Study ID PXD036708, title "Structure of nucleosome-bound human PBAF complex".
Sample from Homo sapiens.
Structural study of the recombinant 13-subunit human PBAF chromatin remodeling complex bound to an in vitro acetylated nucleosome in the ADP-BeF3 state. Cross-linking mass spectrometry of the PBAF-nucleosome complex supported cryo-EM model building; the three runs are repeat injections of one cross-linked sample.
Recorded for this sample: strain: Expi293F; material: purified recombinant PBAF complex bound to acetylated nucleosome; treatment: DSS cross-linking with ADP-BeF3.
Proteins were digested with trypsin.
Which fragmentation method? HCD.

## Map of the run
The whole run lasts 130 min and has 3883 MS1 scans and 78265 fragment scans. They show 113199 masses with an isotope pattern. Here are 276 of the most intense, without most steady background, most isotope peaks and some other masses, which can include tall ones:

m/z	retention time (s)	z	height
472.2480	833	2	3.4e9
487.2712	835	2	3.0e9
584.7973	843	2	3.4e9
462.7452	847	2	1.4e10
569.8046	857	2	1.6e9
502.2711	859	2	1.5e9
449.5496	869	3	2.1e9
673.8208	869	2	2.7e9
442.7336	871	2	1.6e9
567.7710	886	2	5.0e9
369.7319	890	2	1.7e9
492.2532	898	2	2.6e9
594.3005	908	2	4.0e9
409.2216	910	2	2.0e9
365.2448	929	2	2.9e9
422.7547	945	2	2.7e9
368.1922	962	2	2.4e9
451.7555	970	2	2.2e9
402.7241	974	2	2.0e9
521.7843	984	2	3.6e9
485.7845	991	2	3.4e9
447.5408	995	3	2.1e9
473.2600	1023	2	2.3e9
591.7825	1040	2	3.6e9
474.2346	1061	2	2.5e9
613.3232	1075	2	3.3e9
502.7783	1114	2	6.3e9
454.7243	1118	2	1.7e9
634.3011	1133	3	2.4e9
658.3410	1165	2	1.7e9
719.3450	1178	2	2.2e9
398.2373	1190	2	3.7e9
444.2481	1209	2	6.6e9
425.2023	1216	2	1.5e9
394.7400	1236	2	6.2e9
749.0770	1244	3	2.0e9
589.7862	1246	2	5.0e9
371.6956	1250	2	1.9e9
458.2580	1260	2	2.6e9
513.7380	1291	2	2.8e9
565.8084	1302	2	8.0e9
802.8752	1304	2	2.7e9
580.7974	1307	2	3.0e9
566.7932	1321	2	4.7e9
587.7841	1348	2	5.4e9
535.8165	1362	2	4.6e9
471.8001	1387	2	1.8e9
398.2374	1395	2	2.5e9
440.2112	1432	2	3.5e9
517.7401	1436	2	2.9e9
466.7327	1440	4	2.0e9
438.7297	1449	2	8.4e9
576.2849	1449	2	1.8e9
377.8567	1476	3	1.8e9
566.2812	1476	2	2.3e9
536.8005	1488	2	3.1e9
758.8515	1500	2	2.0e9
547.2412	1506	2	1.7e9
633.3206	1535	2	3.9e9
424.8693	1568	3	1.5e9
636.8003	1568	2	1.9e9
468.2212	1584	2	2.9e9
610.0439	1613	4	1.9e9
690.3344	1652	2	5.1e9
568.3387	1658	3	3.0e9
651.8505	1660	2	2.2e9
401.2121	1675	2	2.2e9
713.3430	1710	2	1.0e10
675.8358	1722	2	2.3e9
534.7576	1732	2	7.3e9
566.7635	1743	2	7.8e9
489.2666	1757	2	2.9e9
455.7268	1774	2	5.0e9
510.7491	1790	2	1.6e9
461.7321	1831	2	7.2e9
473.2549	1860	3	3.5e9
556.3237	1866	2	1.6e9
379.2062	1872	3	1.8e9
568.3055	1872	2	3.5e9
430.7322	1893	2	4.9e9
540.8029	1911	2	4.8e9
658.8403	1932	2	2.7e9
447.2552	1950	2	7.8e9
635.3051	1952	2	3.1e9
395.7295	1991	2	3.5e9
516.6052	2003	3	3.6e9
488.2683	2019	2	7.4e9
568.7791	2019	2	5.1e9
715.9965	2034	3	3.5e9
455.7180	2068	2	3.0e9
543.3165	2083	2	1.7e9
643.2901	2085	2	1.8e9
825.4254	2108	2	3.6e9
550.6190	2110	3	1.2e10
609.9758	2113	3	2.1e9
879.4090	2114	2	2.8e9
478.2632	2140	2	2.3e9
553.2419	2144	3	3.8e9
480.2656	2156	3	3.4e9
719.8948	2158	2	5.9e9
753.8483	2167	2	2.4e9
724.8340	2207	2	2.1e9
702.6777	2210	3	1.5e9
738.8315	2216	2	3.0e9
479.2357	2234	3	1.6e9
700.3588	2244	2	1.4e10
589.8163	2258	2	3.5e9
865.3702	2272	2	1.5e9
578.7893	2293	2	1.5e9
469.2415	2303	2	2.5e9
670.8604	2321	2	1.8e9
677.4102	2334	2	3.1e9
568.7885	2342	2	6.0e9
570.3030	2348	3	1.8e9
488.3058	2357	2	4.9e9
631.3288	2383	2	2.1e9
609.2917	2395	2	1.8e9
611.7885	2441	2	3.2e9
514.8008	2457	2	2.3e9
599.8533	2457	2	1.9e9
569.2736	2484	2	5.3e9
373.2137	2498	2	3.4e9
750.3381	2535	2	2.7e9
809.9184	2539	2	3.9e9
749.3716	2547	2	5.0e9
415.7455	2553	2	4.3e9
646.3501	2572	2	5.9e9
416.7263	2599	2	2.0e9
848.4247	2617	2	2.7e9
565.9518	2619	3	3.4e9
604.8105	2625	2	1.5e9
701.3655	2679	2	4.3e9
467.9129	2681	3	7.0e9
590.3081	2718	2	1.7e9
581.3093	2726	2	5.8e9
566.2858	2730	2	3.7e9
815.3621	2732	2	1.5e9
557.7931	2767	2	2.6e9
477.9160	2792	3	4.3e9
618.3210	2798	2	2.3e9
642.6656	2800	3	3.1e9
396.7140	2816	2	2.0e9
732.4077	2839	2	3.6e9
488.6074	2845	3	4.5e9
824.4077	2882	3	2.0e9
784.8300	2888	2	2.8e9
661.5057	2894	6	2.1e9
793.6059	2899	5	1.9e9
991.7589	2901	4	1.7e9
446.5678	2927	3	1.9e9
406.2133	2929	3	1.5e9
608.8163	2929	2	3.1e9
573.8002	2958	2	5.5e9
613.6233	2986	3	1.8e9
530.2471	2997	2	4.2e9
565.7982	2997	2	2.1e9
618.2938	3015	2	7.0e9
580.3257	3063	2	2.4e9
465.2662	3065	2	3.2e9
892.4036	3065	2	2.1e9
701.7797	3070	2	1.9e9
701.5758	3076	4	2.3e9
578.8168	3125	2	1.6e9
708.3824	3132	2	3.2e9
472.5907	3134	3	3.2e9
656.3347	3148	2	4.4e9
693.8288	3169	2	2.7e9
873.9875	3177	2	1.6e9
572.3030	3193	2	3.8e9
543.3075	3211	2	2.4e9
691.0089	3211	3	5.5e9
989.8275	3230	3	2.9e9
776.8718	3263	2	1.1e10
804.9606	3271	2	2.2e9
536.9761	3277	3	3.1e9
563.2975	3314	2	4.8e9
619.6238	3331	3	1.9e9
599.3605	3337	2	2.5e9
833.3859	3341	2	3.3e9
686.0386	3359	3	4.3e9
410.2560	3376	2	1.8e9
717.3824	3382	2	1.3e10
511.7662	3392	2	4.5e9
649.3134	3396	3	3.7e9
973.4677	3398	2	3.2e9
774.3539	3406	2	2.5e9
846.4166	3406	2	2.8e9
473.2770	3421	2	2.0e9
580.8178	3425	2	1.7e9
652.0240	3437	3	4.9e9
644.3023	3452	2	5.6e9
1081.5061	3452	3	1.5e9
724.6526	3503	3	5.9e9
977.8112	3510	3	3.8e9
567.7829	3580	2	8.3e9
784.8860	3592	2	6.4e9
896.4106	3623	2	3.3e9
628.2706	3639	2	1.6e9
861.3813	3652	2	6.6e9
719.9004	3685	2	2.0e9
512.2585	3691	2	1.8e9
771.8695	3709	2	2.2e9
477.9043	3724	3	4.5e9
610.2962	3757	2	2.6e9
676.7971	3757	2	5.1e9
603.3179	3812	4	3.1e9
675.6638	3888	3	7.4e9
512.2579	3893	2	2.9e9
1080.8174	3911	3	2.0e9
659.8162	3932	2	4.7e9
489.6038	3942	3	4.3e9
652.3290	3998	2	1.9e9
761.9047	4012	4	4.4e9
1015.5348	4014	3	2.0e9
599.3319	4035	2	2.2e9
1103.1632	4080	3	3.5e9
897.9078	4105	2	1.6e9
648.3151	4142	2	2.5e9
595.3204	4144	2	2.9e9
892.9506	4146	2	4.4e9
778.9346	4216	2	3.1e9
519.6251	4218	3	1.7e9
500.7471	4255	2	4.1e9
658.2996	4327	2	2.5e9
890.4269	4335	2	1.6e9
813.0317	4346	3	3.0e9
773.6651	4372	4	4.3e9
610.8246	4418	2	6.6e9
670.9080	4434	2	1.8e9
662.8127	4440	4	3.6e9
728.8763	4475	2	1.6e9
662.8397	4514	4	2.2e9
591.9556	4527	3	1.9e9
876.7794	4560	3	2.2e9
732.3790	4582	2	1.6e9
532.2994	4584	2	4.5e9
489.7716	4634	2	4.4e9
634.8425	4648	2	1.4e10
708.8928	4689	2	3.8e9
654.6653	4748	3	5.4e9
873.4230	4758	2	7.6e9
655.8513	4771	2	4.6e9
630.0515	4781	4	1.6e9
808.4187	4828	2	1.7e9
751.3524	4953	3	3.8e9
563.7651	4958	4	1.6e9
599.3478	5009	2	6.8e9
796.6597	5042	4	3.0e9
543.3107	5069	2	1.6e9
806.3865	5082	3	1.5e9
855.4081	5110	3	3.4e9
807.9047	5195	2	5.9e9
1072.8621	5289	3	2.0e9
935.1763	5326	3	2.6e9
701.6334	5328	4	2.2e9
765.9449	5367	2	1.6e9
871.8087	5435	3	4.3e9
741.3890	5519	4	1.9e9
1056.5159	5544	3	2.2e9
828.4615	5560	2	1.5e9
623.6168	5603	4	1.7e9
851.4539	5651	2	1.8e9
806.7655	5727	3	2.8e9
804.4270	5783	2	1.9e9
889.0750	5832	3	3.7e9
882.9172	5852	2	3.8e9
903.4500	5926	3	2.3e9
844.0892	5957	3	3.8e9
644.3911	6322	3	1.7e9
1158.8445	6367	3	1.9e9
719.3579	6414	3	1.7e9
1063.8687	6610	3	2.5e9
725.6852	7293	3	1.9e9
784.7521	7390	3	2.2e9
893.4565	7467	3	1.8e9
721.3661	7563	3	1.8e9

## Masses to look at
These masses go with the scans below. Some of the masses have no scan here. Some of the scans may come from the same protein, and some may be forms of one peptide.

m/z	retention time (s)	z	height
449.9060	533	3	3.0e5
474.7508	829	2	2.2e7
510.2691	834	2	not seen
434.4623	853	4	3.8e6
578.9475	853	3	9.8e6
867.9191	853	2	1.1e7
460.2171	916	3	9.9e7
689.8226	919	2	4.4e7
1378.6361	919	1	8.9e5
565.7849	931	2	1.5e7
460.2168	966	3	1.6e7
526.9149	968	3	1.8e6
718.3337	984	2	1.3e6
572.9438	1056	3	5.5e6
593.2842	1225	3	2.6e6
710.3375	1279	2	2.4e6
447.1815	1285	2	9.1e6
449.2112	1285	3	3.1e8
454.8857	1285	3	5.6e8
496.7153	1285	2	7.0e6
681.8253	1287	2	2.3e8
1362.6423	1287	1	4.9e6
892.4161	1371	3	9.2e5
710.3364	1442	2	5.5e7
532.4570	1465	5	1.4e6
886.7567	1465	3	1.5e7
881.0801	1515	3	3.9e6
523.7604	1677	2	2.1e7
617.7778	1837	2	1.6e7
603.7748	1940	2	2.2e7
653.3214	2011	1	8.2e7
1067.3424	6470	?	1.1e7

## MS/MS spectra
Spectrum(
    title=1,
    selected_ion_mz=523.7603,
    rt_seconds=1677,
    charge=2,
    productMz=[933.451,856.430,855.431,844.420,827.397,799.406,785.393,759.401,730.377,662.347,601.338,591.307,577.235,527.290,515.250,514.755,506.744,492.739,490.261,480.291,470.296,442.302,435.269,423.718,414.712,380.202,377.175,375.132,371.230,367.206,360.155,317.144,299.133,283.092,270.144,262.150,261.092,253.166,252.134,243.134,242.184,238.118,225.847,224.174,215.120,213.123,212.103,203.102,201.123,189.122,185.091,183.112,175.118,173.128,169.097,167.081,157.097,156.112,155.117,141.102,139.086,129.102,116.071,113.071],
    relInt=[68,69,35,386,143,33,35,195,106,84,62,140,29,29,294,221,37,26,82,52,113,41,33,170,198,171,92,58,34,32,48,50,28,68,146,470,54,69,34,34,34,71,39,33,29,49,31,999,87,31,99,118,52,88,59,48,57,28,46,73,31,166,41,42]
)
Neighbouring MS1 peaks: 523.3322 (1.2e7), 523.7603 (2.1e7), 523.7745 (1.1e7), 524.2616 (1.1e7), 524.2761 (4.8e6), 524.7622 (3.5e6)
Ions assigned: [(185.091, "y2-H2O"), (203.102, "y2"), (212.103, "NP internal"), (224.174, "b2-H2O"), (242.184, "b2"), (243.134, "IE internal"), (261.092, "ME internal"), (299.133, "y3-H2O"), (317.144, "y3"), (360.155, "EVM internal"), (371.230, "b3"), (375.132, "MEN internal"), (442.302, "a4"), (470.296, "b4"), (514.755, "p-H2O(2+)"), (515.250, "p-NH3(2+)"), (601.338, "b5"), (730.377, "b6"), (827.397, "b7-NH3"), (844.420, "b7")]
Sequence: KIEVMENPS
Probability correct: 0.99
Source protein: AT-rich interactive domain-containing protein 2 (ARID2, Q68CP9)

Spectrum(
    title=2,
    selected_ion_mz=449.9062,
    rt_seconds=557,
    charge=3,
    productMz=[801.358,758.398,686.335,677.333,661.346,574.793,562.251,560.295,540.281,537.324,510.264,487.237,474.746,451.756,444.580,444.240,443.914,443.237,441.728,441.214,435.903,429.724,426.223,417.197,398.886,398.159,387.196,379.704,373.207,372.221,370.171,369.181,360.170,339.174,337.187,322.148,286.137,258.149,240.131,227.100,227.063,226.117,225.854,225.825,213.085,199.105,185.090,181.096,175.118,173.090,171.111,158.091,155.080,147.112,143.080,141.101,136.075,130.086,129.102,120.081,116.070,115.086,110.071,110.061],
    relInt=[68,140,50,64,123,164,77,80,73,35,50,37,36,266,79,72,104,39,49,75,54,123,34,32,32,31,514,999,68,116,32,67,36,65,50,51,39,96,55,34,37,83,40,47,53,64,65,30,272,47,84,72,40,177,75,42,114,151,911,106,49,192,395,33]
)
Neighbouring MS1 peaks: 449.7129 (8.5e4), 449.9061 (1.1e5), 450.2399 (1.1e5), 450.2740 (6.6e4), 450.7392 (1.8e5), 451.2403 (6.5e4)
Ions assigned: [(110.071, "immonium H"), (158.091, "y1-NH3"), (175.118, "y1"), (339.174, "y5(2+)"), (387.196, "y6-NH3(2+)"), (426.223, "y11(3+)"), (441.214, "y3"), (474.746, "y8(2+)"), (510.264, "y9(2+)"), (540.281, "y4"), (574.793, "y10(2+)"), (677.333, "y5")]
Sequence: AKEATGLHVHER
Probability correct: 0.90
Source protein: AT-rich interactive domain-containing protein 2 (ARID2, Q68CP9)

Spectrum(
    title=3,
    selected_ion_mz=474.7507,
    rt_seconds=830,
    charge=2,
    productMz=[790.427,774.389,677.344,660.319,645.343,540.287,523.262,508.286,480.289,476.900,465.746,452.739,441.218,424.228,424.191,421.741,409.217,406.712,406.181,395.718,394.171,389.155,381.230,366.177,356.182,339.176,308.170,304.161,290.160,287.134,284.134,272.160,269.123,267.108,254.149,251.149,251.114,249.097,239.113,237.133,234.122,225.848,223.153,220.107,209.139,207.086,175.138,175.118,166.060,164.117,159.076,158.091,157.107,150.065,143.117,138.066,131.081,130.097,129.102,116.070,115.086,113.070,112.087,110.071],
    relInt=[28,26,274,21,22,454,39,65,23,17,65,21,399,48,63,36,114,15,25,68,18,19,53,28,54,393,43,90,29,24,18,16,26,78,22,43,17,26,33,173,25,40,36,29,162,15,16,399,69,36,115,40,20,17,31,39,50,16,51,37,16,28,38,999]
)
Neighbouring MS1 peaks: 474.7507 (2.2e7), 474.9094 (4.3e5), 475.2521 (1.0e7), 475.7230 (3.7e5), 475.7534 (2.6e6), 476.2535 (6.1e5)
Against scan 2, the neutral mass is about 399.21 Da lighter. Shared peaks include scan 2's y1, y3, y4, y5 and y5(2+).
Ions assigned: [(110.071, "immonium H"), (112.087, "immonium R-NH3"), (131.081, "a2"), (157.107, "y1-H2O"), (158.091, "y1-NH3"), (159.076, "b2"), (175.118, "y1"), (209.139, "HV-CO internal"), (223.153, "LH-CO internal"), (237.133, "HV internal"), (239.113, "HE-CO internal"), (249.097, "HE-H2O internal"), (251.149, "LH internal"), (254.149, "b3-H2O"), (267.108, "HE internal"), (272.160, "b3"), (287.134, "y2-NH3"), (304.161, "y2"), (308.170, "GLH internal"), (339.176, "y5(2+)"), (366.177, "VHE internal"), (395.718, "y6(2+)"), (409.217, "b4"), (424.191, "y3-NH3"), (424.228, "y7(2+)"), (441.218, "y3"), (465.746, "p-H2O(2+)"), (480.289, "a5"), (508.286, "b5"), (523.262, "y4-NH3"), (540.287, "y4"), (645.343, "b6"), (660.319, "y5-NH3"), (677.344, "y5"), (774.389, "b7"), (790.427, "y6")]
Sequence: TGLHVHER
Probability correct: 0.99
Source protein: AT-rich interactive domain-containing protein 2 (ARID2, Q68CP9)

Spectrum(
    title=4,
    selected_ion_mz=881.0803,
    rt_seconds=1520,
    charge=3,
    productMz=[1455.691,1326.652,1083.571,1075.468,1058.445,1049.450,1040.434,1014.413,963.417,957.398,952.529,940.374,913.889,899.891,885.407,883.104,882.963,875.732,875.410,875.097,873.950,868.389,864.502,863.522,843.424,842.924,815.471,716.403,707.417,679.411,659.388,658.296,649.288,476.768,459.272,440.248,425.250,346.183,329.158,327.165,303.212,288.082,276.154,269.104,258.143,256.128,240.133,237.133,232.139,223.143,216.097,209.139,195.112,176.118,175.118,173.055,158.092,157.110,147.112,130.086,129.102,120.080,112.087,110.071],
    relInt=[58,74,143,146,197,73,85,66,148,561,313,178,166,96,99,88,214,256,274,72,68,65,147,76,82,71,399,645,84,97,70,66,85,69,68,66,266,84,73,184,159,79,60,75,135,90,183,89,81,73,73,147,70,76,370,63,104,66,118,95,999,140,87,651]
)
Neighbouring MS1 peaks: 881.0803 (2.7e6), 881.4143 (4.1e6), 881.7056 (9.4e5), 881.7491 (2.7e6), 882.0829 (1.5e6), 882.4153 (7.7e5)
Ions assigned: [(110.071, "immonium H"), (112.087, "immonium R-NH3"), (158.092, "y1-NH3"), (173.055, "GD internal"), (175.118, "y1"), (209.139, "HV-CO internal"), (216.097, "TN internal"), (232.139, "y2"), (237.133, "HV internal"), (240.133, "KE-H2O internal"), (258.143, "KE internal"), (269.104, "MH internal"), (329.158, "y3-NH3"), (346.183, "y3"), (459.272, "y4"), (476.768, "y9(2+)"), (649.288, "b13-H2O(2+)"), (658.296, "b13(2+)"), (659.388, "y6"), (716.403, "y7"), (815.471, "y8"), (842.924, "y15(2+)"), (843.424, "y15(2+) isotope"), (875.410, "p-NH3(3+)"), (913.889, "b17(2+)"), (940.374, "b10-NH3"), (952.529, "y9"), (957.398, "b10"), (963.417, "b18(2+)"), (1040.434, "b11-H2O"), (1058.445, "b11"), (1083.571, "y10"), (1326.652, "y12"), (1455.691, "y13")]
Sequence: RGATNTSN[Ammonia-loss]GDTKENEMHVGSLLNGR
Probability correct: 0.35
Close rivals: RGATN[Ammonia-loss]TSNGDTKENEMHVGSLLNGR (0.35)
The peaks do not settle the modification site.
Source protein: AT-rich interactive domain-containing protein 2 (ARID2, Q68CP9), if the peptide is right

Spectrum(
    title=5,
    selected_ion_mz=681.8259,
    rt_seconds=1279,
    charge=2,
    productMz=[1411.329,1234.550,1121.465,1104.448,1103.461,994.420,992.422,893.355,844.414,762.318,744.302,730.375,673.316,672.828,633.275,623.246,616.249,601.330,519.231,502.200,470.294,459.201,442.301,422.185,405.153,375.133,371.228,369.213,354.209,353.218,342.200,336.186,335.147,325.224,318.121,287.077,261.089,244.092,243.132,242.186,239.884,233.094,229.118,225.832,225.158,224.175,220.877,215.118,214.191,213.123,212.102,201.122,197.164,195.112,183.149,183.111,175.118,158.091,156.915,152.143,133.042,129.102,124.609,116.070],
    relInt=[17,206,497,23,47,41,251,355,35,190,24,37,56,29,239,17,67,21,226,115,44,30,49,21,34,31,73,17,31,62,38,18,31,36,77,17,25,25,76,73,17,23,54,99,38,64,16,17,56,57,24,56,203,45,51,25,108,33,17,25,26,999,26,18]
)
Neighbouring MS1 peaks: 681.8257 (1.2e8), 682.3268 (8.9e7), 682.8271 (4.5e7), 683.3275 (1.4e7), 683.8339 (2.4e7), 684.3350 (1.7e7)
Relative to scan 1, this peptide measures about 316.13 Da heavier. Shared peaks include scan 1's b2, b3, b4, b5, b6 and b7. Shifted by that mass: that scan's y2 to 519.231 (y4 here), y3 to 633.275 (y5 here).
Ions assigned: [(133.042, "immonium C(cam)"), (158.091, "y1-NH3"), (175.118, "y1"), (201.122, "EV-CO internal"), (212.102, "NP internal"), (214.191, "a2"), (224.175, "b2-H2O"), (225.158, "b2-NH3"), (229.118, "EV internal"), (233.094, "ME-CO internal"), (242.186, "b2"), (243.132, "IE internal"), (244.092, "EN internal"), (261.089, "ME internal"), (318.121, "y2-NH3"), (335.147, "y2"), (342.200, "IEV internal"), (353.218, "b3-H2O"), (371.228, "b3"), (375.133, "MEN internal"), (405.153, "y3-NH3"), (422.185, "y3"), (442.301, "a4"), (470.294, "b4"), (502.200, "y4-NH3"), (519.231, "y4"), (601.330, "b5"), (616.249, "y5-NH3"), (633.275, "y5"), (672.828, "p-H2O(2+)"), (673.316, "p-NH3(2+)"), (730.375, "b6"), (744.302, "y6-H2O"), (762.318, "y6"), (844.414, "b7"), (893.355, "y7"), (992.422, "y8"), (1103.461, "y9-H2O"), (1104.448, "y9-NH3"), (1121.465, "y9"), (1234.550, "y10")]
Sequence: KIEVMENPSC[Carbamidomethyl]R
Probability correct: 0.99
Source protein: AT-rich interactive domain-containing protein 2 (ARID2, Q68CP9)

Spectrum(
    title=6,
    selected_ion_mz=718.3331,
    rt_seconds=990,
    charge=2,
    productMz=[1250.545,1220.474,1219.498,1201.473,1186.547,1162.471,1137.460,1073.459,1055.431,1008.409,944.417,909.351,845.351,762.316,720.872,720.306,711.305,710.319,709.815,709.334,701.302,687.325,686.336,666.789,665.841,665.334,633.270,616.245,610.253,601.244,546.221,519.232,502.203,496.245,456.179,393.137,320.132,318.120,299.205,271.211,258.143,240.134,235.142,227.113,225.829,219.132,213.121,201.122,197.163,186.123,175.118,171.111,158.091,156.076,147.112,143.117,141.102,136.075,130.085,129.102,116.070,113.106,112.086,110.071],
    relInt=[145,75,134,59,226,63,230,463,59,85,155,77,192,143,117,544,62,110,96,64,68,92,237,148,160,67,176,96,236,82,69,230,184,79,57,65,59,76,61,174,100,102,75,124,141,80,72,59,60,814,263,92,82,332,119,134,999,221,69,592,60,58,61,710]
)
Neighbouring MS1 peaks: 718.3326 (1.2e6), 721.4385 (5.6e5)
Ions assigned: [(112.086, "immonium R-NH3"), (158.091, "y1-NH3"), (175.118, "y1"), (186.123, "b1"), (271.211, "a2"), (299.205, "b2"), (318.120, "y2-NH3"), (502.203, "y4-NH3"), (519.232, "y4"), (616.245, "y5-NH3"), (633.270, "y5"), (686.336, "p-CH4SO(2+)"), (709.334, "p-H2O(2+)"), (709.815, "p-NH3(2+)"), (710.319, "p-NH3(2+) isotope"), (762.316, "y6"), (845.351, "y7-CH4SO"), (909.351, "y7"), (944.417, "y8-CH4SO"), (1073.459, "y9-CH4SO"), (1137.460, "y9"), (1186.547, "y10-CH4SO"), (1250.545, "y10")]
Sequence: [Carbamidomethyl]-KIEVM[Oxidation]ENPSC[Carbamidomethyl]R
Probability correct: 0.50
Close rivals: K[Carbamidomethyl]IEVM[Oxidation]ENPSC[Carbamidomethyl]R (0.40)
The peaks do not settle the modification site.
Source protein: AT-rich interactive domain-containing protein 2 (ARID2, Q68CP9)

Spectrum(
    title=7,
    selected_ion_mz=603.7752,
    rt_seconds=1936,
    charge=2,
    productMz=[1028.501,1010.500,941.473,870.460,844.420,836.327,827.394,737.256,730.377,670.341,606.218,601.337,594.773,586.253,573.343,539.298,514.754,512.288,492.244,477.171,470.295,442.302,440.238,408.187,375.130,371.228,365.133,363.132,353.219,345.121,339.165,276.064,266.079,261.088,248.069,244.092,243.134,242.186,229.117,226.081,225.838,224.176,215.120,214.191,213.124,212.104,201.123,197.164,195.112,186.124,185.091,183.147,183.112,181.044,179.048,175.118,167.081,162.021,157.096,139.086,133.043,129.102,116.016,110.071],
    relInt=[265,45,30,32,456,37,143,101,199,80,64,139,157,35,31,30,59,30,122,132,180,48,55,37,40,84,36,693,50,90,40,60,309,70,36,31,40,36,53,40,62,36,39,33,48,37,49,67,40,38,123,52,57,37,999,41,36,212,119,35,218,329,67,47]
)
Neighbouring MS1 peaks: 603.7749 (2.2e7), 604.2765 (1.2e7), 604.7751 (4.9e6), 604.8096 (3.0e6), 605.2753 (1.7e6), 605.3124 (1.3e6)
Compared with scan 5, this peptide measures about 156.10 Da lighter. The peaks in common include that scan's b2, b3, b4, b5, b6 and b7. Moved by the same mass: scan 5's y2 to 179.048 (y1 here), y3 to 266.079 (y2 here), y4 to 363.132 (y3 here), y5 to 477.171 (y4 here), y6 to 606.218 (y5 here).
Ions assigned: [(133.043, "immonium C(cam)"), (157.096, "PS-CO internal"), (167.081, "PS-H2O internal"), (179.048, "y1"), (185.091, "PS internal"), (201.123, "EV-CO internal"), (212.104, "NP internal"), (214.191, "a2"), (224.176, "b2-H2O"), (226.081, "EN-H2O internal"), (229.117, "EV internal"), (242.186, "b2"), (243.134, "IE internal"), (244.092, "EN internal"), (248.069, "y2-H2O"), (261.088, "ME internal"), (266.079, "y2"), (345.121, "y3-H2O"), (353.219, "b3-H2O"), (363.132, "y3"), (371.228, "b3"), (375.130, "MEN internal"), (442.302, "a4"), (470.295, "b4"), (477.171, "y4"), (514.754, "b9(2+)"), (573.343, "a5"), (594.773, "p-H2O(2+)"), (601.337, "b5"), (606.218, "y5"), (730.377, "b6"), (737.256, "y6"), (827.394, "b7-NH3"), (836.327, "y7"), (844.420, "b7"), (941.473, "b8"), (1010.500, "b9-H2O"), (1028.501, "b9")]
Sequence: KIEVMENPSC[Carbamidomethyl]
Probability correct: 0.99
Source protein: AT-rich interactive domain-containing protein 2 (ARID2, Q68CP9)

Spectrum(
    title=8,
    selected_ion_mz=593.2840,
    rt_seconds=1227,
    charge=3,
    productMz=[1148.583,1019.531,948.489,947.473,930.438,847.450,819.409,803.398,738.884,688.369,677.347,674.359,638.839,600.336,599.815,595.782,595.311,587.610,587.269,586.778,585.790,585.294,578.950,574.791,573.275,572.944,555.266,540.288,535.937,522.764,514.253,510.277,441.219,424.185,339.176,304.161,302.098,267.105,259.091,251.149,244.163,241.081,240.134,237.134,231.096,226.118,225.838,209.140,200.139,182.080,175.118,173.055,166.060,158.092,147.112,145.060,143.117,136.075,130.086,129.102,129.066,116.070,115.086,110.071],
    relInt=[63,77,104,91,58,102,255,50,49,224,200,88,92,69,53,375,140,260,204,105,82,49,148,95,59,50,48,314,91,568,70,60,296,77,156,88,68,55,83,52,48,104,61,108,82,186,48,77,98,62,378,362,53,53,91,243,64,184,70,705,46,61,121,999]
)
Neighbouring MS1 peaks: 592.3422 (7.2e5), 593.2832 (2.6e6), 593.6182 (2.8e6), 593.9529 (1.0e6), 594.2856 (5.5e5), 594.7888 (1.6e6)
Relative to scan 2, the neutral mass is about 430.13 Da heavier. Recurring here: that scan's y1, y3, y4, y5, y5(2+), y9(2+) and y10(2+).
Ions assigned: [(110.071, "immonium H"), (145.060, "a1"), (158.092, "y1-NH3"), (173.055, "b1"), (175.118, "y1"), (200.139, "AK internal"), (209.140, "HV-CO internal"), (231.096, "EE-CO internal"), (237.134, "HV internal"), (241.081, "EE-H2O internal"), (251.149, "LH internal"), (259.091, "EE internal"), (267.105, "HE internal"), (302.098, "b2"), (304.161, "y2"), (339.176, "y5(2+)"), (441.219, "y3"), (510.277, "y9(2+)"), (535.937, "y14(3+)"), (540.288, "y4"), (574.791, "y10(2+)"), (587.610, "p-NH3(3+)"), (638.839, "y11(2+)"), (674.359, "y12(2+)"), (677.347, "y5"), (738.884, "y13(2+)"), (803.398, "y14(2+)"), (847.450, "y7"), (948.489, "y8"), (1019.531, "y9"), (1148.583, "y10")]
Sequence: [Carbamyl]-EEEAKEATGLHVHER
Probability correct: 0.90
Source protein: AT-rich interactive domain-containing protein 2 (ARID2, Q68CP9)

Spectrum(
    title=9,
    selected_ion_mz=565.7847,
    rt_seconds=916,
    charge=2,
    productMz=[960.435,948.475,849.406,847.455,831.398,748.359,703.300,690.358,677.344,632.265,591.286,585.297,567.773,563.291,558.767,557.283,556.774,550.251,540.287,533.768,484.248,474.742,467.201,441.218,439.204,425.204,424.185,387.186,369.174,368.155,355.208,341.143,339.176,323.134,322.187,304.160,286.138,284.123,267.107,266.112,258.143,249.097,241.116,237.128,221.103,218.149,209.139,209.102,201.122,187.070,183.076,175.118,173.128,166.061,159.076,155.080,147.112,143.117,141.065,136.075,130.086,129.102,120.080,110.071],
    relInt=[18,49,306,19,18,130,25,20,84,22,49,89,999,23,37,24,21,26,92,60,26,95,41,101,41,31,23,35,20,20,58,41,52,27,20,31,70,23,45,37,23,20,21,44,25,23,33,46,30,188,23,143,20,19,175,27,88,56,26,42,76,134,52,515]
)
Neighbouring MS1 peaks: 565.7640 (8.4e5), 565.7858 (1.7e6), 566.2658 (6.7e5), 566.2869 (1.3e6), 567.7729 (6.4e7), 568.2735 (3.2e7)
Compared with scan 3, the neutral mass is about 182.07 Da heavier. Shared peaks include scan 3's y1, y2, y3, y4, y5 and y5(2+). Shifted by that mass: that scan's b2 to 341.143 (b4 here), b4 to 591.286 (b6 here), b5 to 690.358 (b7 here).
Ions assigned: [(110.071, "immonium H"), (155.080, "a2"), (175.118, "y1"), (183.076, "b2"), (266.112, "b3-H2O"), (284.123, "b3"), (304.160, "y2"), (323.134, "b4-H2O"), (339.176, "y5(2+)"), (341.143, "b4"), (441.218, "y3"), (540.287, "y4"), (563.291, "a6"), (591.286, "b6"), (677.344, "y5"), (690.358, "b7"), (847.455, "y7")]
Sequence: [Glu->pyro-Glu]-EATGLHVHER
Probability correct: 0.70
Source protein: AT-rich interactive domain-containing protein 2 (ARID2, Q68CP9), if the peptide is right

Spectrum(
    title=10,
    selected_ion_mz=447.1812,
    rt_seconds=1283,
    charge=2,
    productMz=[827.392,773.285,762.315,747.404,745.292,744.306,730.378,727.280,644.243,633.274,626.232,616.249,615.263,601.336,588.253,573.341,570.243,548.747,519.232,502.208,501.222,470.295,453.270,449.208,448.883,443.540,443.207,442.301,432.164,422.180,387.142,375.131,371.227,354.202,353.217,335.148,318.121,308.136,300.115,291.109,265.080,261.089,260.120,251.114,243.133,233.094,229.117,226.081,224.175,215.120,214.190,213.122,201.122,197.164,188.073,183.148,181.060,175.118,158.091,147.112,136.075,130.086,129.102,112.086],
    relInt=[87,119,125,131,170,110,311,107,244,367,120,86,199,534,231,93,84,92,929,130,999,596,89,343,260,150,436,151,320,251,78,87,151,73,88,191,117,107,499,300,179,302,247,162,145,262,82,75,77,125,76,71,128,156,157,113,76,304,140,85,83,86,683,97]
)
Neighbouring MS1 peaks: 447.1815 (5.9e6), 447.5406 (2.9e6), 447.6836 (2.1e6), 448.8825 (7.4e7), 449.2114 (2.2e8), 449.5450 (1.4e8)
Compared with scan 5, the neutral mass is about 469.29 Da lighter. Recurring here: that scan's y1, y2, y3, y4, y5 and y6. Moved by the same mass: that scan's b6 to 261.089 (b2 here), b7 to 375.131 (b3 here).
Ions assigned: [(112.086, "immonium R-NH3"), (158.091, "y1-NH3"), (175.118, "y1"), (233.094, "a2"), (251.114, "y4-H2O(2+)"), (260.120, "y4(2+)"), (261.089, "b2"), (308.136, "y5-H2O(2+)"), (318.121, "y2-NH3"), (335.148, "y2"), (375.131, "b3"), (422.180, "y3"), (501.222, "y4-H2O"), (502.208, "y4-NH3"), (519.232, "y4"), (615.263, "y5-H2O"), (616.249, "y5-NH3"), (633.274, "y5"), (744.306, "y6-H2O"), (745.292, "y6-NH3"), (762.315, "y6")]
Sequence: MENPSC[Carbamidomethyl]R
Probability correct: 0.99
Source protein: AT-rich interactive domain-containing protein 2 (ARID2, Q68CP9)

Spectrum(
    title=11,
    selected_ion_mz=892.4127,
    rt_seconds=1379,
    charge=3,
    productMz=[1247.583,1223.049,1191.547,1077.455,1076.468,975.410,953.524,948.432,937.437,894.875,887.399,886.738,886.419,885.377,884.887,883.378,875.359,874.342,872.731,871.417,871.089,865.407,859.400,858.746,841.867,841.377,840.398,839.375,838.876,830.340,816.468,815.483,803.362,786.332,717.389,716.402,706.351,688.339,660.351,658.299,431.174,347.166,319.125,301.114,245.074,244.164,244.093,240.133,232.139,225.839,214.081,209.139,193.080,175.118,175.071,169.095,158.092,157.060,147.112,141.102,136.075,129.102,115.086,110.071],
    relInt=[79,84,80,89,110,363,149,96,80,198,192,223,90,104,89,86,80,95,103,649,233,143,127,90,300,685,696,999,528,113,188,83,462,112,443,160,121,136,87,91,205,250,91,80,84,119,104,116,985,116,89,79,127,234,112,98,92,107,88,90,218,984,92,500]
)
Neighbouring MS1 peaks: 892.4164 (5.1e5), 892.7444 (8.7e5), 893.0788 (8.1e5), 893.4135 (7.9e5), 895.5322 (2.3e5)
Ions assigned: [(110.071, "immonium H"), (158.092, "y1-NH3"), (175.118, "y1"), (232.139, "y2"), (347.166, "y3"), (658.299, "b13-NH3(2+)"), (688.339, "b7"), (717.389, "y7"), (859.400, "b9"), (871.089, "p-CH4SO(3+)"), (871.417, "p-CH4SO(3+) isotope"), (886.419, "p-H2O(3+)"), (886.738, "p-NH3(3+)"), (937.437, "y17(2+)"), (953.524, "y9"), (1223.049, "y23-NH3(2+)")]
Sequence: RGATNTSNGDTKENEM[Oxidation]HVGSLLN[Deamidated]GR
Probability correct: 0.85
Source protein: AT-rich interactive domain-containing protein 2 (ARID2, Q68CP9)

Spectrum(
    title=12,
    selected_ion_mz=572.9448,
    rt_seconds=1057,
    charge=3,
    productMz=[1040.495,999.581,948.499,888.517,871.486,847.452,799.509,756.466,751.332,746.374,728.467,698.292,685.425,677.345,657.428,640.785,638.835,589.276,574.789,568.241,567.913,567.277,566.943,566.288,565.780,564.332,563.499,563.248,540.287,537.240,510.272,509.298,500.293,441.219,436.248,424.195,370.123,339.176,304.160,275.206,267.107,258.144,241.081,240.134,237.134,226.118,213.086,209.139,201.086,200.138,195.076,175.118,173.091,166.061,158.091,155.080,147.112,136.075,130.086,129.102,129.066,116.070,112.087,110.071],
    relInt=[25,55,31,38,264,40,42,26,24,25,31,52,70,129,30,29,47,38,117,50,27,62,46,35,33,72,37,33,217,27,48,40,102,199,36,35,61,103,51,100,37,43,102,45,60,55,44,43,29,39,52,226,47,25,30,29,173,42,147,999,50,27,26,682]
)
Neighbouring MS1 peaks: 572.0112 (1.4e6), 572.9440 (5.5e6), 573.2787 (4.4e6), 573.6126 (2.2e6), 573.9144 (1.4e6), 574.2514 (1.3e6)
Ions assigned: [(110.071, "immonium H"), (112.087, "immonium R-NH3"), (155.080, "AT-H2O internal"), (158.091, "y1-NH3"), (173.091, "AT internal"), (175.118, "y1"), (200.138, "AK internal"), (201.086, "EA internal"), (209.139, "HV-CO internal"), (213.086, "a2"), (237.134, "HV internal"), (240.134, "KE-H2O internal"), (241.081, "b2"), (258.144, "KE internal"), (267.107, "HE internal"), (304.160, "y2"), (339.176, "y5(2+)"), (370.123, "b3"), (424.195, "y3-NH3"), (441.219, "y3"), (510.272, "y9(2+)"), (540.287, "y4"), (565.780, "y10-H2O(2+)"), (566.943, "p-H2O(3+)"), (567.277, "p-NH3(3+)"), (574.789, "y10(2+)"), (589.276, "b11(2+)"), (638.835, "y11(2+)"), (677.345, "y5"), (698.292, "b6"), (847.452, "y7"), (948.499, "y8"), (1040.495, "b10")]
Sequence: EE[Dehydrated]EAKEATGLHVHER
Probability correct: 0.30
Close rivals: E[Dehydrated]EEAKEATGLHVHER (0.30); EEE[Dehydrated]AKEATGLHVHER (0.30)
The peaks do not settle the modification site.
Source protein: AT-rich interactive domain-containing protein 2 (ARID2, Q68CP9)

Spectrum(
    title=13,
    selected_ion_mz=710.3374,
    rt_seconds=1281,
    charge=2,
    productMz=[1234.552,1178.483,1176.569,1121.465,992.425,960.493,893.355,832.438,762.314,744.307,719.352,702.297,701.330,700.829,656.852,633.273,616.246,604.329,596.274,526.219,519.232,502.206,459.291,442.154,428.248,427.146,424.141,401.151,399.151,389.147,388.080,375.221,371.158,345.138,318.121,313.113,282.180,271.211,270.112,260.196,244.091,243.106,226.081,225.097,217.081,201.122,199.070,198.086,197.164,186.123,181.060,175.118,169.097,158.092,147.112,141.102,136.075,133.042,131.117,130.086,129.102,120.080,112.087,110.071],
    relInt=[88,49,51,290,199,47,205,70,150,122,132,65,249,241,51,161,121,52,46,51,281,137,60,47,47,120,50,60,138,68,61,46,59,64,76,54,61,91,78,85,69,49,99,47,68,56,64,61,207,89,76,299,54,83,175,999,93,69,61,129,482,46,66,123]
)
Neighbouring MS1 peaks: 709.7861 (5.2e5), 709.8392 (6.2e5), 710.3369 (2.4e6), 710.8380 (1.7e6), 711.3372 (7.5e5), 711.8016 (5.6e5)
Relative to scan 5, this peptide measures about 57.02 Da heavier. The peaks in common include scan 5's y1, y4, y5, y6, y7, y8, y9 and y10. Moved by the same mass: that scan's b3 to 428.248.
Ions assigned: [(112.087, "immonium R-NH3"), (133.042, "immonium C(cam)"), (158.092, "y1-NH3"), (175.118, "y1"), (186.123, "b1"), (271.211, "a2"), (282.180, "b2-NH3"), (318.121, "y2-NH3"), (428.248, "b3"), (502.206, "y4-NH3"), (519.232, "y4"), (616.246, "y5-NH3"), (633.273, "y5"), (701.330, "p-H2O(2+)"), (744.307, "y6-H2O"), (762.314, "y6"), (893.355, "y7"), (992.425, "y8"), (1121.465, "y9"), (1234.552, "y10")]
Sequence: [Carbamidomethyl]-KIEVMENPSC[Carbamidomethyl]R
Probability correct: 0.70
Source protein: AT-rich interactive domain-containing protein 2 (ARID2, Q68CP9), if the peptide is right

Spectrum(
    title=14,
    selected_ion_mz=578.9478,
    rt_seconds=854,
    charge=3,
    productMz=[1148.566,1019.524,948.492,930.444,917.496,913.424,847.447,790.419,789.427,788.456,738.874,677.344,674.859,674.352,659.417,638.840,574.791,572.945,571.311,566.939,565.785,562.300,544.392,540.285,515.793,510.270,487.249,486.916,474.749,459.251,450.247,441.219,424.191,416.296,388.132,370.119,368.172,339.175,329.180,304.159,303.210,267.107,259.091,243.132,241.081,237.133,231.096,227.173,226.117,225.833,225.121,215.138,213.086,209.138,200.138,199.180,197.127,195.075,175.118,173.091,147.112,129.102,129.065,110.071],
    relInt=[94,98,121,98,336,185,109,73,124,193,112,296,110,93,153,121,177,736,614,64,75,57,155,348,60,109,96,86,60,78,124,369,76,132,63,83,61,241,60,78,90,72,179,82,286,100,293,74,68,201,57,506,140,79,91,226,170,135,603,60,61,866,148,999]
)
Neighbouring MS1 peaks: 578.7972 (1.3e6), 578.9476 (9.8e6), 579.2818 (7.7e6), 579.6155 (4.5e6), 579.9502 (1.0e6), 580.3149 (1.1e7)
Compared with scan 8, this peptide measures about 43.01 Da lighter. Recurring here: scan 8's y8, y9, y9(2+), y10, y10(2+), y11(2+), y12(2+) and y13(2+). Shifted by that mass: scan 8's b2 to 259.091.
Ions assigned: [(110.071, "immonium H"), (173.091, "AT internal"), (175.118, "y1"), (200.138, "AK internal"), (209.138, "HV-CO internal"), (231.096, "a2"), (237.133, "HV internal"), (241.081, "b2-H2O"), (259.091, "b2"), (267.107, "HE internal"), (304.159, "y2"), (329.180, "EAK internal"), (339.175, "y5(2+)"), (370.119, "b3-H2O"), (388.132, "b3"), (424.191, "y3-NH3"), (441.219, "y3"), (474.749, "y8(2+)"), (510.270, "y9(2+)"), (540.285, "y4"), (565.785, "y10-H2O(2+)"), (572.945, "p-H2O(3+)"), (574.791, "y10(2+)"), (638.840, "y11(2+)"), (674.352, "y12(2+)"), (674.859, "y12(2+) isotope"), (677.344, "y5"), (738.874, "y13(2+)"), (790.419, "y6"), (847.447, "y7"), (948.492, "y8"), (1019.524, "y9"), (1148.566, "y10")]
Sequence: EEEAKEATGLHVHER
Probability correct: 0.99
Source protein: AT-rich interactive domain-containing protein 2 (ARID2, Q68CP9)

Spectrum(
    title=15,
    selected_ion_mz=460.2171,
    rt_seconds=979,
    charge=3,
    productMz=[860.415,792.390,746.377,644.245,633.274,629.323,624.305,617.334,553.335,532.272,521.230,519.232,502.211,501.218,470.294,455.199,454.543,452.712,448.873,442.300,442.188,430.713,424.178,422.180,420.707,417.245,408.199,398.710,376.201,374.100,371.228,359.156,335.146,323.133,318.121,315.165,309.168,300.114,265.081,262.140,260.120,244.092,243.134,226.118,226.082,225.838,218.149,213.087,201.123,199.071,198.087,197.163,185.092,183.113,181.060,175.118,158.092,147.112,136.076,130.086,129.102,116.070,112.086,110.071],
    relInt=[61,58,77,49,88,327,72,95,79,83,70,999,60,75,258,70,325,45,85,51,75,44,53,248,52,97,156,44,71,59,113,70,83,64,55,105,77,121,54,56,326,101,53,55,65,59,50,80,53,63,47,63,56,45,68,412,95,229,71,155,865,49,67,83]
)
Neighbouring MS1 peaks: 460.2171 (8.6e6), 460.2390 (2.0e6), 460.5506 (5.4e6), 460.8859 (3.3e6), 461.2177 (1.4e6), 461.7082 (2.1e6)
Compared with scan 5, this peptide measures about 15.99 Da heavier. The peaks in common include that scan's b3, b4, y1, y2, y3, y4 and y5. Moved by the same mass: that scan's b5 to 617.334, b6 to 746.377, b7 to 860.415.
Ions assigned: [(112.086, "immonium R-NH3"), (158.092, "y1-NH3"), (175.118, "y1"), (185.092, "PS internal"), (226.082, "EN-H2O internal"), (243.134, "IE internal"), (244.092, "EN internal"), (260.120, "y4(2+)"), (309.168, "b5(2+)"), (318.121, "y2-NH3"), (335.146, "y2"), (371.228, "b3"), (422.180, "y3"), (430.713, "b7(2+)"), (442.300, "a4"), (454.543, "p-NH3(3+)"), (470.294, "b4"), (501.218, "y4-H2O"), (519.232, "y4"), (553.335, "b5-CH4SO"), (617.334, "b5"), (633.274, "y5"), (746.377, "b6"), (860.415, "b7")]
Sequence: KIEVM[Oxidation]ENPSC[Carbamidomethyl]R
Probability correct: 0.99
Source protein: AT-rich interactive domain-containing protein 2 (ARID2, Q68CP9)

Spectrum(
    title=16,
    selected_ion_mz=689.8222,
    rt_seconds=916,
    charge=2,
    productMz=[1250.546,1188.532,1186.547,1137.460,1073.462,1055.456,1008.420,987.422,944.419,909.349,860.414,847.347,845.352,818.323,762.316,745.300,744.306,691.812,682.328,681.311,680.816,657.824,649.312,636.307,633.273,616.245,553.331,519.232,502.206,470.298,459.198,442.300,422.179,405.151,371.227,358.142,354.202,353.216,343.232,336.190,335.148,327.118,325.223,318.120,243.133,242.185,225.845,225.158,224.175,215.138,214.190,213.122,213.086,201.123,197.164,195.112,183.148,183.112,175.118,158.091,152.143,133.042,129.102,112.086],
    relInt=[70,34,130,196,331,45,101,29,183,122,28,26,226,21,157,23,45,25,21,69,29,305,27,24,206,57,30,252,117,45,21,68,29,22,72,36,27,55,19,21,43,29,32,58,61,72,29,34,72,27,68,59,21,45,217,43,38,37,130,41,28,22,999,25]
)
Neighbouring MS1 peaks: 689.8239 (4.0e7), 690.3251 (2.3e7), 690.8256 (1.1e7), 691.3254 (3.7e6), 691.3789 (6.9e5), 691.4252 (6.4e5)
Same neutral mass as scan 15, in a different charge state. The peaks in common include that scan's b3, b4, b7, y1, y2, y3, y4 and y5.
Ions assigned: [(112.086, "immonium R-NH3"), (133.042, "immonium C(cam)"), (158.091, "y1-NH3"), (175.118, "y1"), (214.190, "a2"), (215.138, "IE-CO internal"), (224.175, "b2-H2O"), (225.158, "b2-NH3"), (242.185, "b2"), (243.133, "IE internal"), (318.120, "y2-NH3"), (335.148, "y2"), (343.232, "a3"), (353.216, "b3-H2O"), (354.202, "b3-NH3"), (371.227, "b3"), (405.151, "y3-NH3"), (422.179, "y3"), (442.300, "a4"), (470.298, "b4"), (502.206, "y4-NH3"), (519.232, "y4"), (553.331, "b5-CH4SO"), (616.245, "y5-NH3"), (633.273, "y5"), (657.824, "p-CH4SO(2+)"), (680.816, "p-H2O(2+)"), (681.311, "p-NH3(2+)"), (744.306, "y6-H2O"), (762.316, "y6"), (845.352, "y7-CH4SO"), (860.414, "b7"), (909.349, "y7"), (944.419, "y8-CH4SO"), (1008.420, "y8"), (1073.462, "y9-CH4SO"), (1137.460, "y9"), (1186.547, "y10-CH4SO"), (1250.546, "y10")]
Sequence: KIEVM[Oxidation]ENPSC[Carbamidomethyl]R
Probability correct: 0.99
Source protein: AT-rich interactive domain-containing protein 2 (ARID2, Q68CP9)

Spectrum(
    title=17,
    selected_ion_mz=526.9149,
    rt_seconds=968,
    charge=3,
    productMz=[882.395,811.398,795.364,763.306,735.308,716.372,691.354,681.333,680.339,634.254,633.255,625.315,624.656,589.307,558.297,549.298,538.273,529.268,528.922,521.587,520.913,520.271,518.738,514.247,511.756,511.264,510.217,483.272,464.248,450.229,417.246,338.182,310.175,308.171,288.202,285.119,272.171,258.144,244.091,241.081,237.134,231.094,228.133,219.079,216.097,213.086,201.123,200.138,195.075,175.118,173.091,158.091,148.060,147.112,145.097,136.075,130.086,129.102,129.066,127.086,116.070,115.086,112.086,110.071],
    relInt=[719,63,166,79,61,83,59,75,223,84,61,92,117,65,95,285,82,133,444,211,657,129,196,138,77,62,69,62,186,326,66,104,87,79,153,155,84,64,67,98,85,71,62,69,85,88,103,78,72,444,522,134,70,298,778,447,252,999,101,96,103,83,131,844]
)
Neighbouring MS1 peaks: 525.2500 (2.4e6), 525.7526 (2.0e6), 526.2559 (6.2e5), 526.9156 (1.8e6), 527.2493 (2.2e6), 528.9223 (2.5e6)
Ions assigned: [(110.071, "immonium H"), (148.060, "y1"), (231.094, "a2"), (241.081, "b2-H2O"), (285.119, "y2"), (520.913, "p-H2O(3+)"), (691.354, "y6")]
Sequence: EEEAKEATGLHVHE
Probability correct: 0.30
Source protein: AT-rich interactive domain-containing protein 2 (ARID2, Q68CP9), if the peptide is right

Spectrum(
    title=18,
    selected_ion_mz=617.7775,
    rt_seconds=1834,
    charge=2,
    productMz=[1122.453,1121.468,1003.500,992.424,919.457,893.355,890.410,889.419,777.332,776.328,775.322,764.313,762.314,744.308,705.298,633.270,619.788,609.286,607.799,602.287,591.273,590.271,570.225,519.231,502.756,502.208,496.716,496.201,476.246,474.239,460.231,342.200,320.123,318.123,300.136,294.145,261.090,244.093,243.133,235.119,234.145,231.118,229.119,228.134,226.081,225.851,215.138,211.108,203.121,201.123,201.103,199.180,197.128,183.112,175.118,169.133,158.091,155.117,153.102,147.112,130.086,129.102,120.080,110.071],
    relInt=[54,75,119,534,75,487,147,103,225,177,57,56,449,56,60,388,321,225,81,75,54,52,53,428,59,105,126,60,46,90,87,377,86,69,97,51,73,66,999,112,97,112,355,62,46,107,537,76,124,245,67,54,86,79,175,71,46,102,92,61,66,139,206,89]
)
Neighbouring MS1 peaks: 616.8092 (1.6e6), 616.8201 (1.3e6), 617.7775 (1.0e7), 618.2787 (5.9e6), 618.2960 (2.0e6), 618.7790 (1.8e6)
Relative to scan 5, the neutral mass is about 128.10 Da lighter. Shared peaks include that scan's y1, y4, y5, y6, y7, y8 and y9. Shifted by that mass: that scan's b3 to 243.133 (b2 here), b4 to 342.200 (b3 here), b6 to 602.287 (b5 here).
Ions assigned: [(158.091, "y1-NH3"), (175.118, "y1"), (201.123, "EV-CO internal"), (211.108, "EV-H2O internal"), (215.138, "a2"), (226.081, "EN-H2O internal"), (229.119, "EV internal"), (243.133, "b2"), (244.093, "EN internal"), (261.090, "ME internal"), (318.123, "y2-NH3"), (342.200, "b3"), (496.716, "y8(2+)"), (502.208, "y4-NH3"), (519.231, "y4"), (602.287, "b5"), (633.270, "y5"), (744.308, "y6-H2O"), (762.314, "y6"), (893.355, "y7"), (992.424, "y8"), (1121.468, "y9")]
Sequence: IEVMENPSC[Carbamidomethyl]R
Probability correct: 0.99
Source protein: AT-rich interactive domain-containing protein 2 (ARID2, Q68CP9)

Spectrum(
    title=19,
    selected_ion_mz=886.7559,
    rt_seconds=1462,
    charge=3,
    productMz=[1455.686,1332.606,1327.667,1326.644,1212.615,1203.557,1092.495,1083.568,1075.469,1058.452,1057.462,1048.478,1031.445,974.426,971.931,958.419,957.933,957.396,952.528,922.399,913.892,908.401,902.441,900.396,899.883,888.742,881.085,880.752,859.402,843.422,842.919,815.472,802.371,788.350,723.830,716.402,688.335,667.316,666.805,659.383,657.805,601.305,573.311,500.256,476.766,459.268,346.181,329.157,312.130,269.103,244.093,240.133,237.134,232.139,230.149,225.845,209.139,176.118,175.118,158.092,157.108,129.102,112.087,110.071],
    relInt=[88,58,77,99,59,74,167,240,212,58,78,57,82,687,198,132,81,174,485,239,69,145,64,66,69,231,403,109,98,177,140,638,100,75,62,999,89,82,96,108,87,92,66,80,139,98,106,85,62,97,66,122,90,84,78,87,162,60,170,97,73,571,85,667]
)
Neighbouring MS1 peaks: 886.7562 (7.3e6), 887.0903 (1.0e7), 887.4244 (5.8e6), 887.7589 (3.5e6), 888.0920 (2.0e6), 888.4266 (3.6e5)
Compared with scan 11, this peptide measures about 16.97 Da lighter. The peaks in common include scan 11's b7, b9, y1 and y2.
Ions assigned: [(110.071, "immonium H"), (112.087, "immonium R-NH3"), (157.108, "y1-H2O"), (158.092, "y1-NH3"), (175.118, "y1"), (209.139, "HV-CO internal"), (230.149, "TK internal"), (232.139, "y2"), (237.134, "HV internal"), (244.093, "EN internal"), (269.103, "MH internal"), (329.157, "y3-NH3"), (346.181, "y3"), (459.268, "y4"), (476.766, "y9(2+)"), (500.256, "b5"), (573.311, "a6"), (601.305, "b6"), (657.805, "b13-H2O(2+)"), (659.383, "y6"), (666.805, "b13(2+)"), (688.335, "b7"), (716.402, "y7"), (723.830, "b14(2+)"), (788.350, "b15(2+)"), (802.371, "b8"), (815.472, "y8"), (842.919, "y15(2+)"), (843.422, "y15(2+) isotope"), (859.402, "b9"), (880.752, "p-H2O(3+)"), (881.085, "p-NH3(3+)"), (913.892, "b17-NH3(2+)"), (922.399, "b17(2+)"), (952.528, "y9"), (957.396, "b10-NH3"), (971.931, "b18(2+)"), (974.426, "b10"), (1057.462, "b11-H2O"), (1058.452, "b11-NH3"), (1075.469, "b11"), (1083.568, "y10"), (1203.557, "b12"), (1212.615, "y11"), (1326.644, "y12"), (1332.606, "b13"), (1455.686, "y13")]
Sequence: RGATNTSNGDTKENEMHVGSLLNGR
Probability correct: 0.99
Source protein: AT-rich interactive domain-containing protein 2 (ARID2, Q68CP9)

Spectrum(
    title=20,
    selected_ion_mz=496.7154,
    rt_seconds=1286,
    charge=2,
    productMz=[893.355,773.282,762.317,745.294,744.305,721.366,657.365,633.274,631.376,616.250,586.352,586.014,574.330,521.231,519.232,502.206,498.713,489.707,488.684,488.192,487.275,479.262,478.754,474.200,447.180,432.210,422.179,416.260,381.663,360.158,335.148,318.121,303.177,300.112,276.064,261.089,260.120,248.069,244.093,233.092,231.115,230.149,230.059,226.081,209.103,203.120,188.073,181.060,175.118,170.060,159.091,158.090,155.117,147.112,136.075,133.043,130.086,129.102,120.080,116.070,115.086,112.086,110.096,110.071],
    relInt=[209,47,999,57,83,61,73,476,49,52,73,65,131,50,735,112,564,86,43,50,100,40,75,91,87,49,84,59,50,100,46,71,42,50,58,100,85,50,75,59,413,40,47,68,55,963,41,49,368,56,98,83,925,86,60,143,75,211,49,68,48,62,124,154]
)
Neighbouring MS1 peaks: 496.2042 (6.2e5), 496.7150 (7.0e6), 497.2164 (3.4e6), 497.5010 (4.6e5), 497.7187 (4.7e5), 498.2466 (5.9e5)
Relative to scan 10, this peptide measures about 99.07 Da heavier. The two peak together, so the shorter may have broken off the longer in the ion source. Shared peaks include scan 10's y1, y2, y3, y4, y4(2+), y5 and y6. Shifted by that mass: that scan's b2 to 360.158 (b3 here), b3 to 474.200 (b4 here).
Ions assigned: [(112.086, "immonium R-NH3"), (133.043, "immonium C(cam)"), (158.090, "y1-NH3"), (175.118, "y1"), (203.120, "a2"), (226.081, "EN-H2O internal"), (230.059, "SC[Carbamidomethyl]-H2O internal"), (231.115, "b2"), (233.092, "ME-CO internal"), (244.093, "EN internal"), (248.069, "SC[Carbamidomethyl] internal"), (260.120, "y4(2+)"), (261.089, "ME internal"), (318.121, "y2-NH3"), (335.148, "y2"), (360.158, "b3"), (381.663, "y6(2+)"), (422.179, "y3"), (447.180, "y7(2+)"), (474.200, "b4"), (502.206, "y4-NH3"), (519.232, "y4"), (616.250, "y5-NH3"), (633.274, "y5"), (744.305, "y6-H2O"), (745.294, "y6-NH3"), (762.317, "y6"), (893.355, "y7")]
Sequence: VMENPSC[Carbamidomethyl]R
Probability correct: 0.99
Source protein: AT-rich interactive domain-containing protein 2 (ARID2, Q68CP9)

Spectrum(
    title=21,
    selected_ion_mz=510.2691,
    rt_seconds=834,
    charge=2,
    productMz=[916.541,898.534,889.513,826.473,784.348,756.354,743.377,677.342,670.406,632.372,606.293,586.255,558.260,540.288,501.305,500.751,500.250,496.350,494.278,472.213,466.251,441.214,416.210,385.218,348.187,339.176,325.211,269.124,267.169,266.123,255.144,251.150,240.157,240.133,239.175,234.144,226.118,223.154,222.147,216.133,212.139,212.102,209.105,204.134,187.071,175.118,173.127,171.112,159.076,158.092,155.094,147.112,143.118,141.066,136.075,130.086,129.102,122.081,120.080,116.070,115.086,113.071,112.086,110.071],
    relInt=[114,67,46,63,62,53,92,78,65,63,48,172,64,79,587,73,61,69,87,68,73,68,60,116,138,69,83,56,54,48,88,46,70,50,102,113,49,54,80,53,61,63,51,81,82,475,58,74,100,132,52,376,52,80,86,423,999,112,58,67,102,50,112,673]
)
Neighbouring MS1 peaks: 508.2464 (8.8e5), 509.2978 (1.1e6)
Against scan 3, this peptide measures about 71.04 Da heavier. Shared peaks include scan 3's y1, y3, y4, y5 and y5(2+).
Ions assigned: [(110.071, "immonium H"), (112.086, "immonium R-NH3"), (158.092, "y1-NH3"), (175.118, "y1"), (212.102, "b3-H2O"), (339.176, "y5(2+)"), (441.214, "y3"), (540.288, "y4"), (677.342, "y5")]
Sequence: ATGLHVHER
Probability correct: 0.98
Source protein: AT-rich interactive domain-containing protein 2 (ARID2, Q68CP9)

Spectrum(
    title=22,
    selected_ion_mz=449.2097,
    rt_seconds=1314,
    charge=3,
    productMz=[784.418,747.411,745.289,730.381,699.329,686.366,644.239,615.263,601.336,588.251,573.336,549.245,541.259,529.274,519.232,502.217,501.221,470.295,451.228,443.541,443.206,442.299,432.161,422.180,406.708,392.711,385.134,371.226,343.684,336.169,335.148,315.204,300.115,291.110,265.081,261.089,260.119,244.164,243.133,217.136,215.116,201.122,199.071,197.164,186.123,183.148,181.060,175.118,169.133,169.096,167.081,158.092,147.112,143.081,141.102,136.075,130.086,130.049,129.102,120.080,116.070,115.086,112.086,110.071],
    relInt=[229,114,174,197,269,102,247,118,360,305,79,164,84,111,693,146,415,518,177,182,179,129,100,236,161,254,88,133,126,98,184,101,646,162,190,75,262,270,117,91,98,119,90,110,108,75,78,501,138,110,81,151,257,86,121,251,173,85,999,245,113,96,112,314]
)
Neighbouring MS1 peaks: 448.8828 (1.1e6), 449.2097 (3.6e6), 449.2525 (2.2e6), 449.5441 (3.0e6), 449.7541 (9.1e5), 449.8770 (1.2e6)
Against scan 5, this peptide measures about 17.03 Da lighter. The peaks in common include that scan's b3, b4, b5, b6, y1, y2, y3 and y4. Shifted by that mass: scan 5's y6 to 745.289.
Ions assigned: [(112.086, "immonium R-NH3"), (158.092, "y1-NH3"), (175.118, "y1"), (260.119, "y4(2+)"), (300.115, "y5-NH3(2+)"), (335.148, "y2"), (371.226, "b3"), (422.180, "y3"), (442.299, "a4"), (443.206, "p-H2O(3+)"), (443.541, "p-H2O(3+) isotope"), (470.295, "b4"), (501.221, "y4-H2O"), (519.232, "y4"), (573.336, "a5"), (601.336, "b5"), (730.381, "b6"), (745.289, "y6")]
Sequence: KIEVMEN[Ammonia-loss]PSC[Carbamidomethyl]R
Probability correct: 0.90
Source protein: AT-rich interactive domain-containing protein 2 (ARID2, Q68CP9)

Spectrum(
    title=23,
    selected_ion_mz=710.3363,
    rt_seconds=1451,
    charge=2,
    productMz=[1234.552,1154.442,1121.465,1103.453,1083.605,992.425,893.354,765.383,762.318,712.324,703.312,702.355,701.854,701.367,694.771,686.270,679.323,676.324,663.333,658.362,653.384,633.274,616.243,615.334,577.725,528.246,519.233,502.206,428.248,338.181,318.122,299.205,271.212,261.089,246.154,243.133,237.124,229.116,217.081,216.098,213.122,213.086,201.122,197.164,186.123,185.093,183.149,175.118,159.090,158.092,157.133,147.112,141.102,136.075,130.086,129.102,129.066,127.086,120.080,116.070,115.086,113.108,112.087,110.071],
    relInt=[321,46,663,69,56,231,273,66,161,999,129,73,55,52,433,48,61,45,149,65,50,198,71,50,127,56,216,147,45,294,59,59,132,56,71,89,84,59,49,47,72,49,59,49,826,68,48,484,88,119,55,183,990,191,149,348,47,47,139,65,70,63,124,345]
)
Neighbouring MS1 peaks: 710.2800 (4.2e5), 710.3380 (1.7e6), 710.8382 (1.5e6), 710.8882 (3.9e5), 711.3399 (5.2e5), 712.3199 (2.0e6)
Relative to scan 5, the neutral mass is about 57.02 Da heavier. Shared peaks include scan 5's y1, y4, y5, y6, y7, y8, y9 and y10. Shifted by that mass: scan 5's b2 to 299.205, b3 to 428.248, b5 to 658.362.
Ions assigned: [(112.087, "immonium R-NH3"), (158.092, "y1-NH3"), (175.118, "y1"), (186.123, "b1"), (271.212, "a2"), (299.205, "b2"), (318.122, "y2-NH3"), (428.248, "b3"), (502.206, "y4-NH3"), (519.233, "y4"), (616.243, "y5-NH3"), (633.274, "y5"), (658.362, "b5"), (762.318, "y6"), (893.354, "y7"), (992.425, "y8"), (1103.453, "y9-H2O"), (1121.465, "y9"), (1234.552, "y10")]
Sequence: [Carbamidomethyl]-KIEVMENPSC[Carbamidomethyl]R
Probability correct: 0.65
Close rivals: K[Carbamidomethyl]IEVMENPSC[Carbamidomethyl]R (0.25)
The peaks do not settle the modification site.
Source protein: AT-rich interactive domain-containing protein 2 (ARID2, Q68CP9)

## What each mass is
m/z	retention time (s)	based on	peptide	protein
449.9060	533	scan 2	AKEATGLHVHER	ARID2
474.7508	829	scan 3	TGLHVHER	ARID2
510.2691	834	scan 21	ATGLHVHER	ARID2
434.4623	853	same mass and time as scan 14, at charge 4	EEEAKEATGLHVHER	ARID2
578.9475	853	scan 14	EEEAKEATGLHVHER	ARID2
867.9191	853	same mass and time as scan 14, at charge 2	EEEAKEATGLHVHER	ARID2
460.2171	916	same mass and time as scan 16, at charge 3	KIEVM[Oxidation]ENPSC[Carbamidomethyl]R	ARID2
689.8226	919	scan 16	KIEVM[Oxidation]ENPSC[Carbamidomethyl]R	ARID2
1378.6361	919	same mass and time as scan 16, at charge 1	KIEVM[Oxidation]ENPSC[Carbamidomethyl]R	ARID2
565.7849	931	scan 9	[Glu->pyro-Glu]-EATGLHVHER (uncertain)	ARID2, if the peptide is right
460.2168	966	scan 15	KIEVM[Oxidation]ENPSC[Carbamidomethyl]R	ARID2
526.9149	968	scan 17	EEEAKEATGLHVHE (only a guess)	ARID2, if the peptide is right
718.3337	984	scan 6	[Carbamidomethyl]-KIEVM[Oxidation]ENPSC[Carbamidomethyl]R (site uncertain)	ARID2
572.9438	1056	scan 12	EE[Dehydrated]EAKEATGLHVHER (site uncertain)	ARID2
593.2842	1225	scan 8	[Carbamyl]-EEEAKEATGLHVHER	ARID2
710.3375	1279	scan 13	[Carbamidomethyl]-KIEVMENPSC[Carbamidomethyl]R (uncertain)	ARID2, if the peptide is right
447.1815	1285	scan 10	MENPSC[Carbamidomethyl]R	ARID2
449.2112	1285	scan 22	KIEVMEN[Ammonia-loss]PSC[Carbamidomethyl]R	ARID2
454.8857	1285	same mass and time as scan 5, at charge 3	KIEVMENPSC[Carbamidomethyl]R	ARID2
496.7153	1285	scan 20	VMENPSC[Carbamidomethyl]R	ARID2
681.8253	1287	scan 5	KIEVMENPSC[Carbamidomethyl]R	ARID2
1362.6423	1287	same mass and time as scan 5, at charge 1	KIEVMENPSC[Carbamidomethyl]R	ARID2
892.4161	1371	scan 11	RGATNTSNGDTKENEM[Oxidation]HVGSLLN[Deamidated]GR	ARID2
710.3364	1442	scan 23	[Carbamidomethyl]-KIEVMENPSC[Carbamidomethyl]R (site uncertain)	ARID2
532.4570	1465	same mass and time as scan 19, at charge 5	RGATNTSNGDTKENEMHVGSLLNGR	ARID2
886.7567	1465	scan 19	RGATNTSNGDTKENEMHVGSLLNGR	ARID2
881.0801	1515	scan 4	RGATNTSN[Ammonia-loss]GDTKENEMHVGSLLNGR (only a guess)	ARID2, if the peptide is right
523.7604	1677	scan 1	KIEVMENPS	ARID2
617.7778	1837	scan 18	IEVMENPSC[Carbamidomethyl]R	ARID2
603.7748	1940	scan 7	KIEVMENPSC[Carbamidomethyl]	ARID2
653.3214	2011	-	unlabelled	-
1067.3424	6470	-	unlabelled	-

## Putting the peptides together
- Scans 1, 2, 3, 5, 6, 7, 8, 10, 11, 12, 14, 15, 16, 18, 19, 20, 21, 22 and 23: 11 peptides of AT-rich interactive domain-containing protein 2 (ARID2, Q68CP9). These scans cover residues 1247-1297 of its 1835 residues. Scans 4, 9, 13 and 17 may belong here too.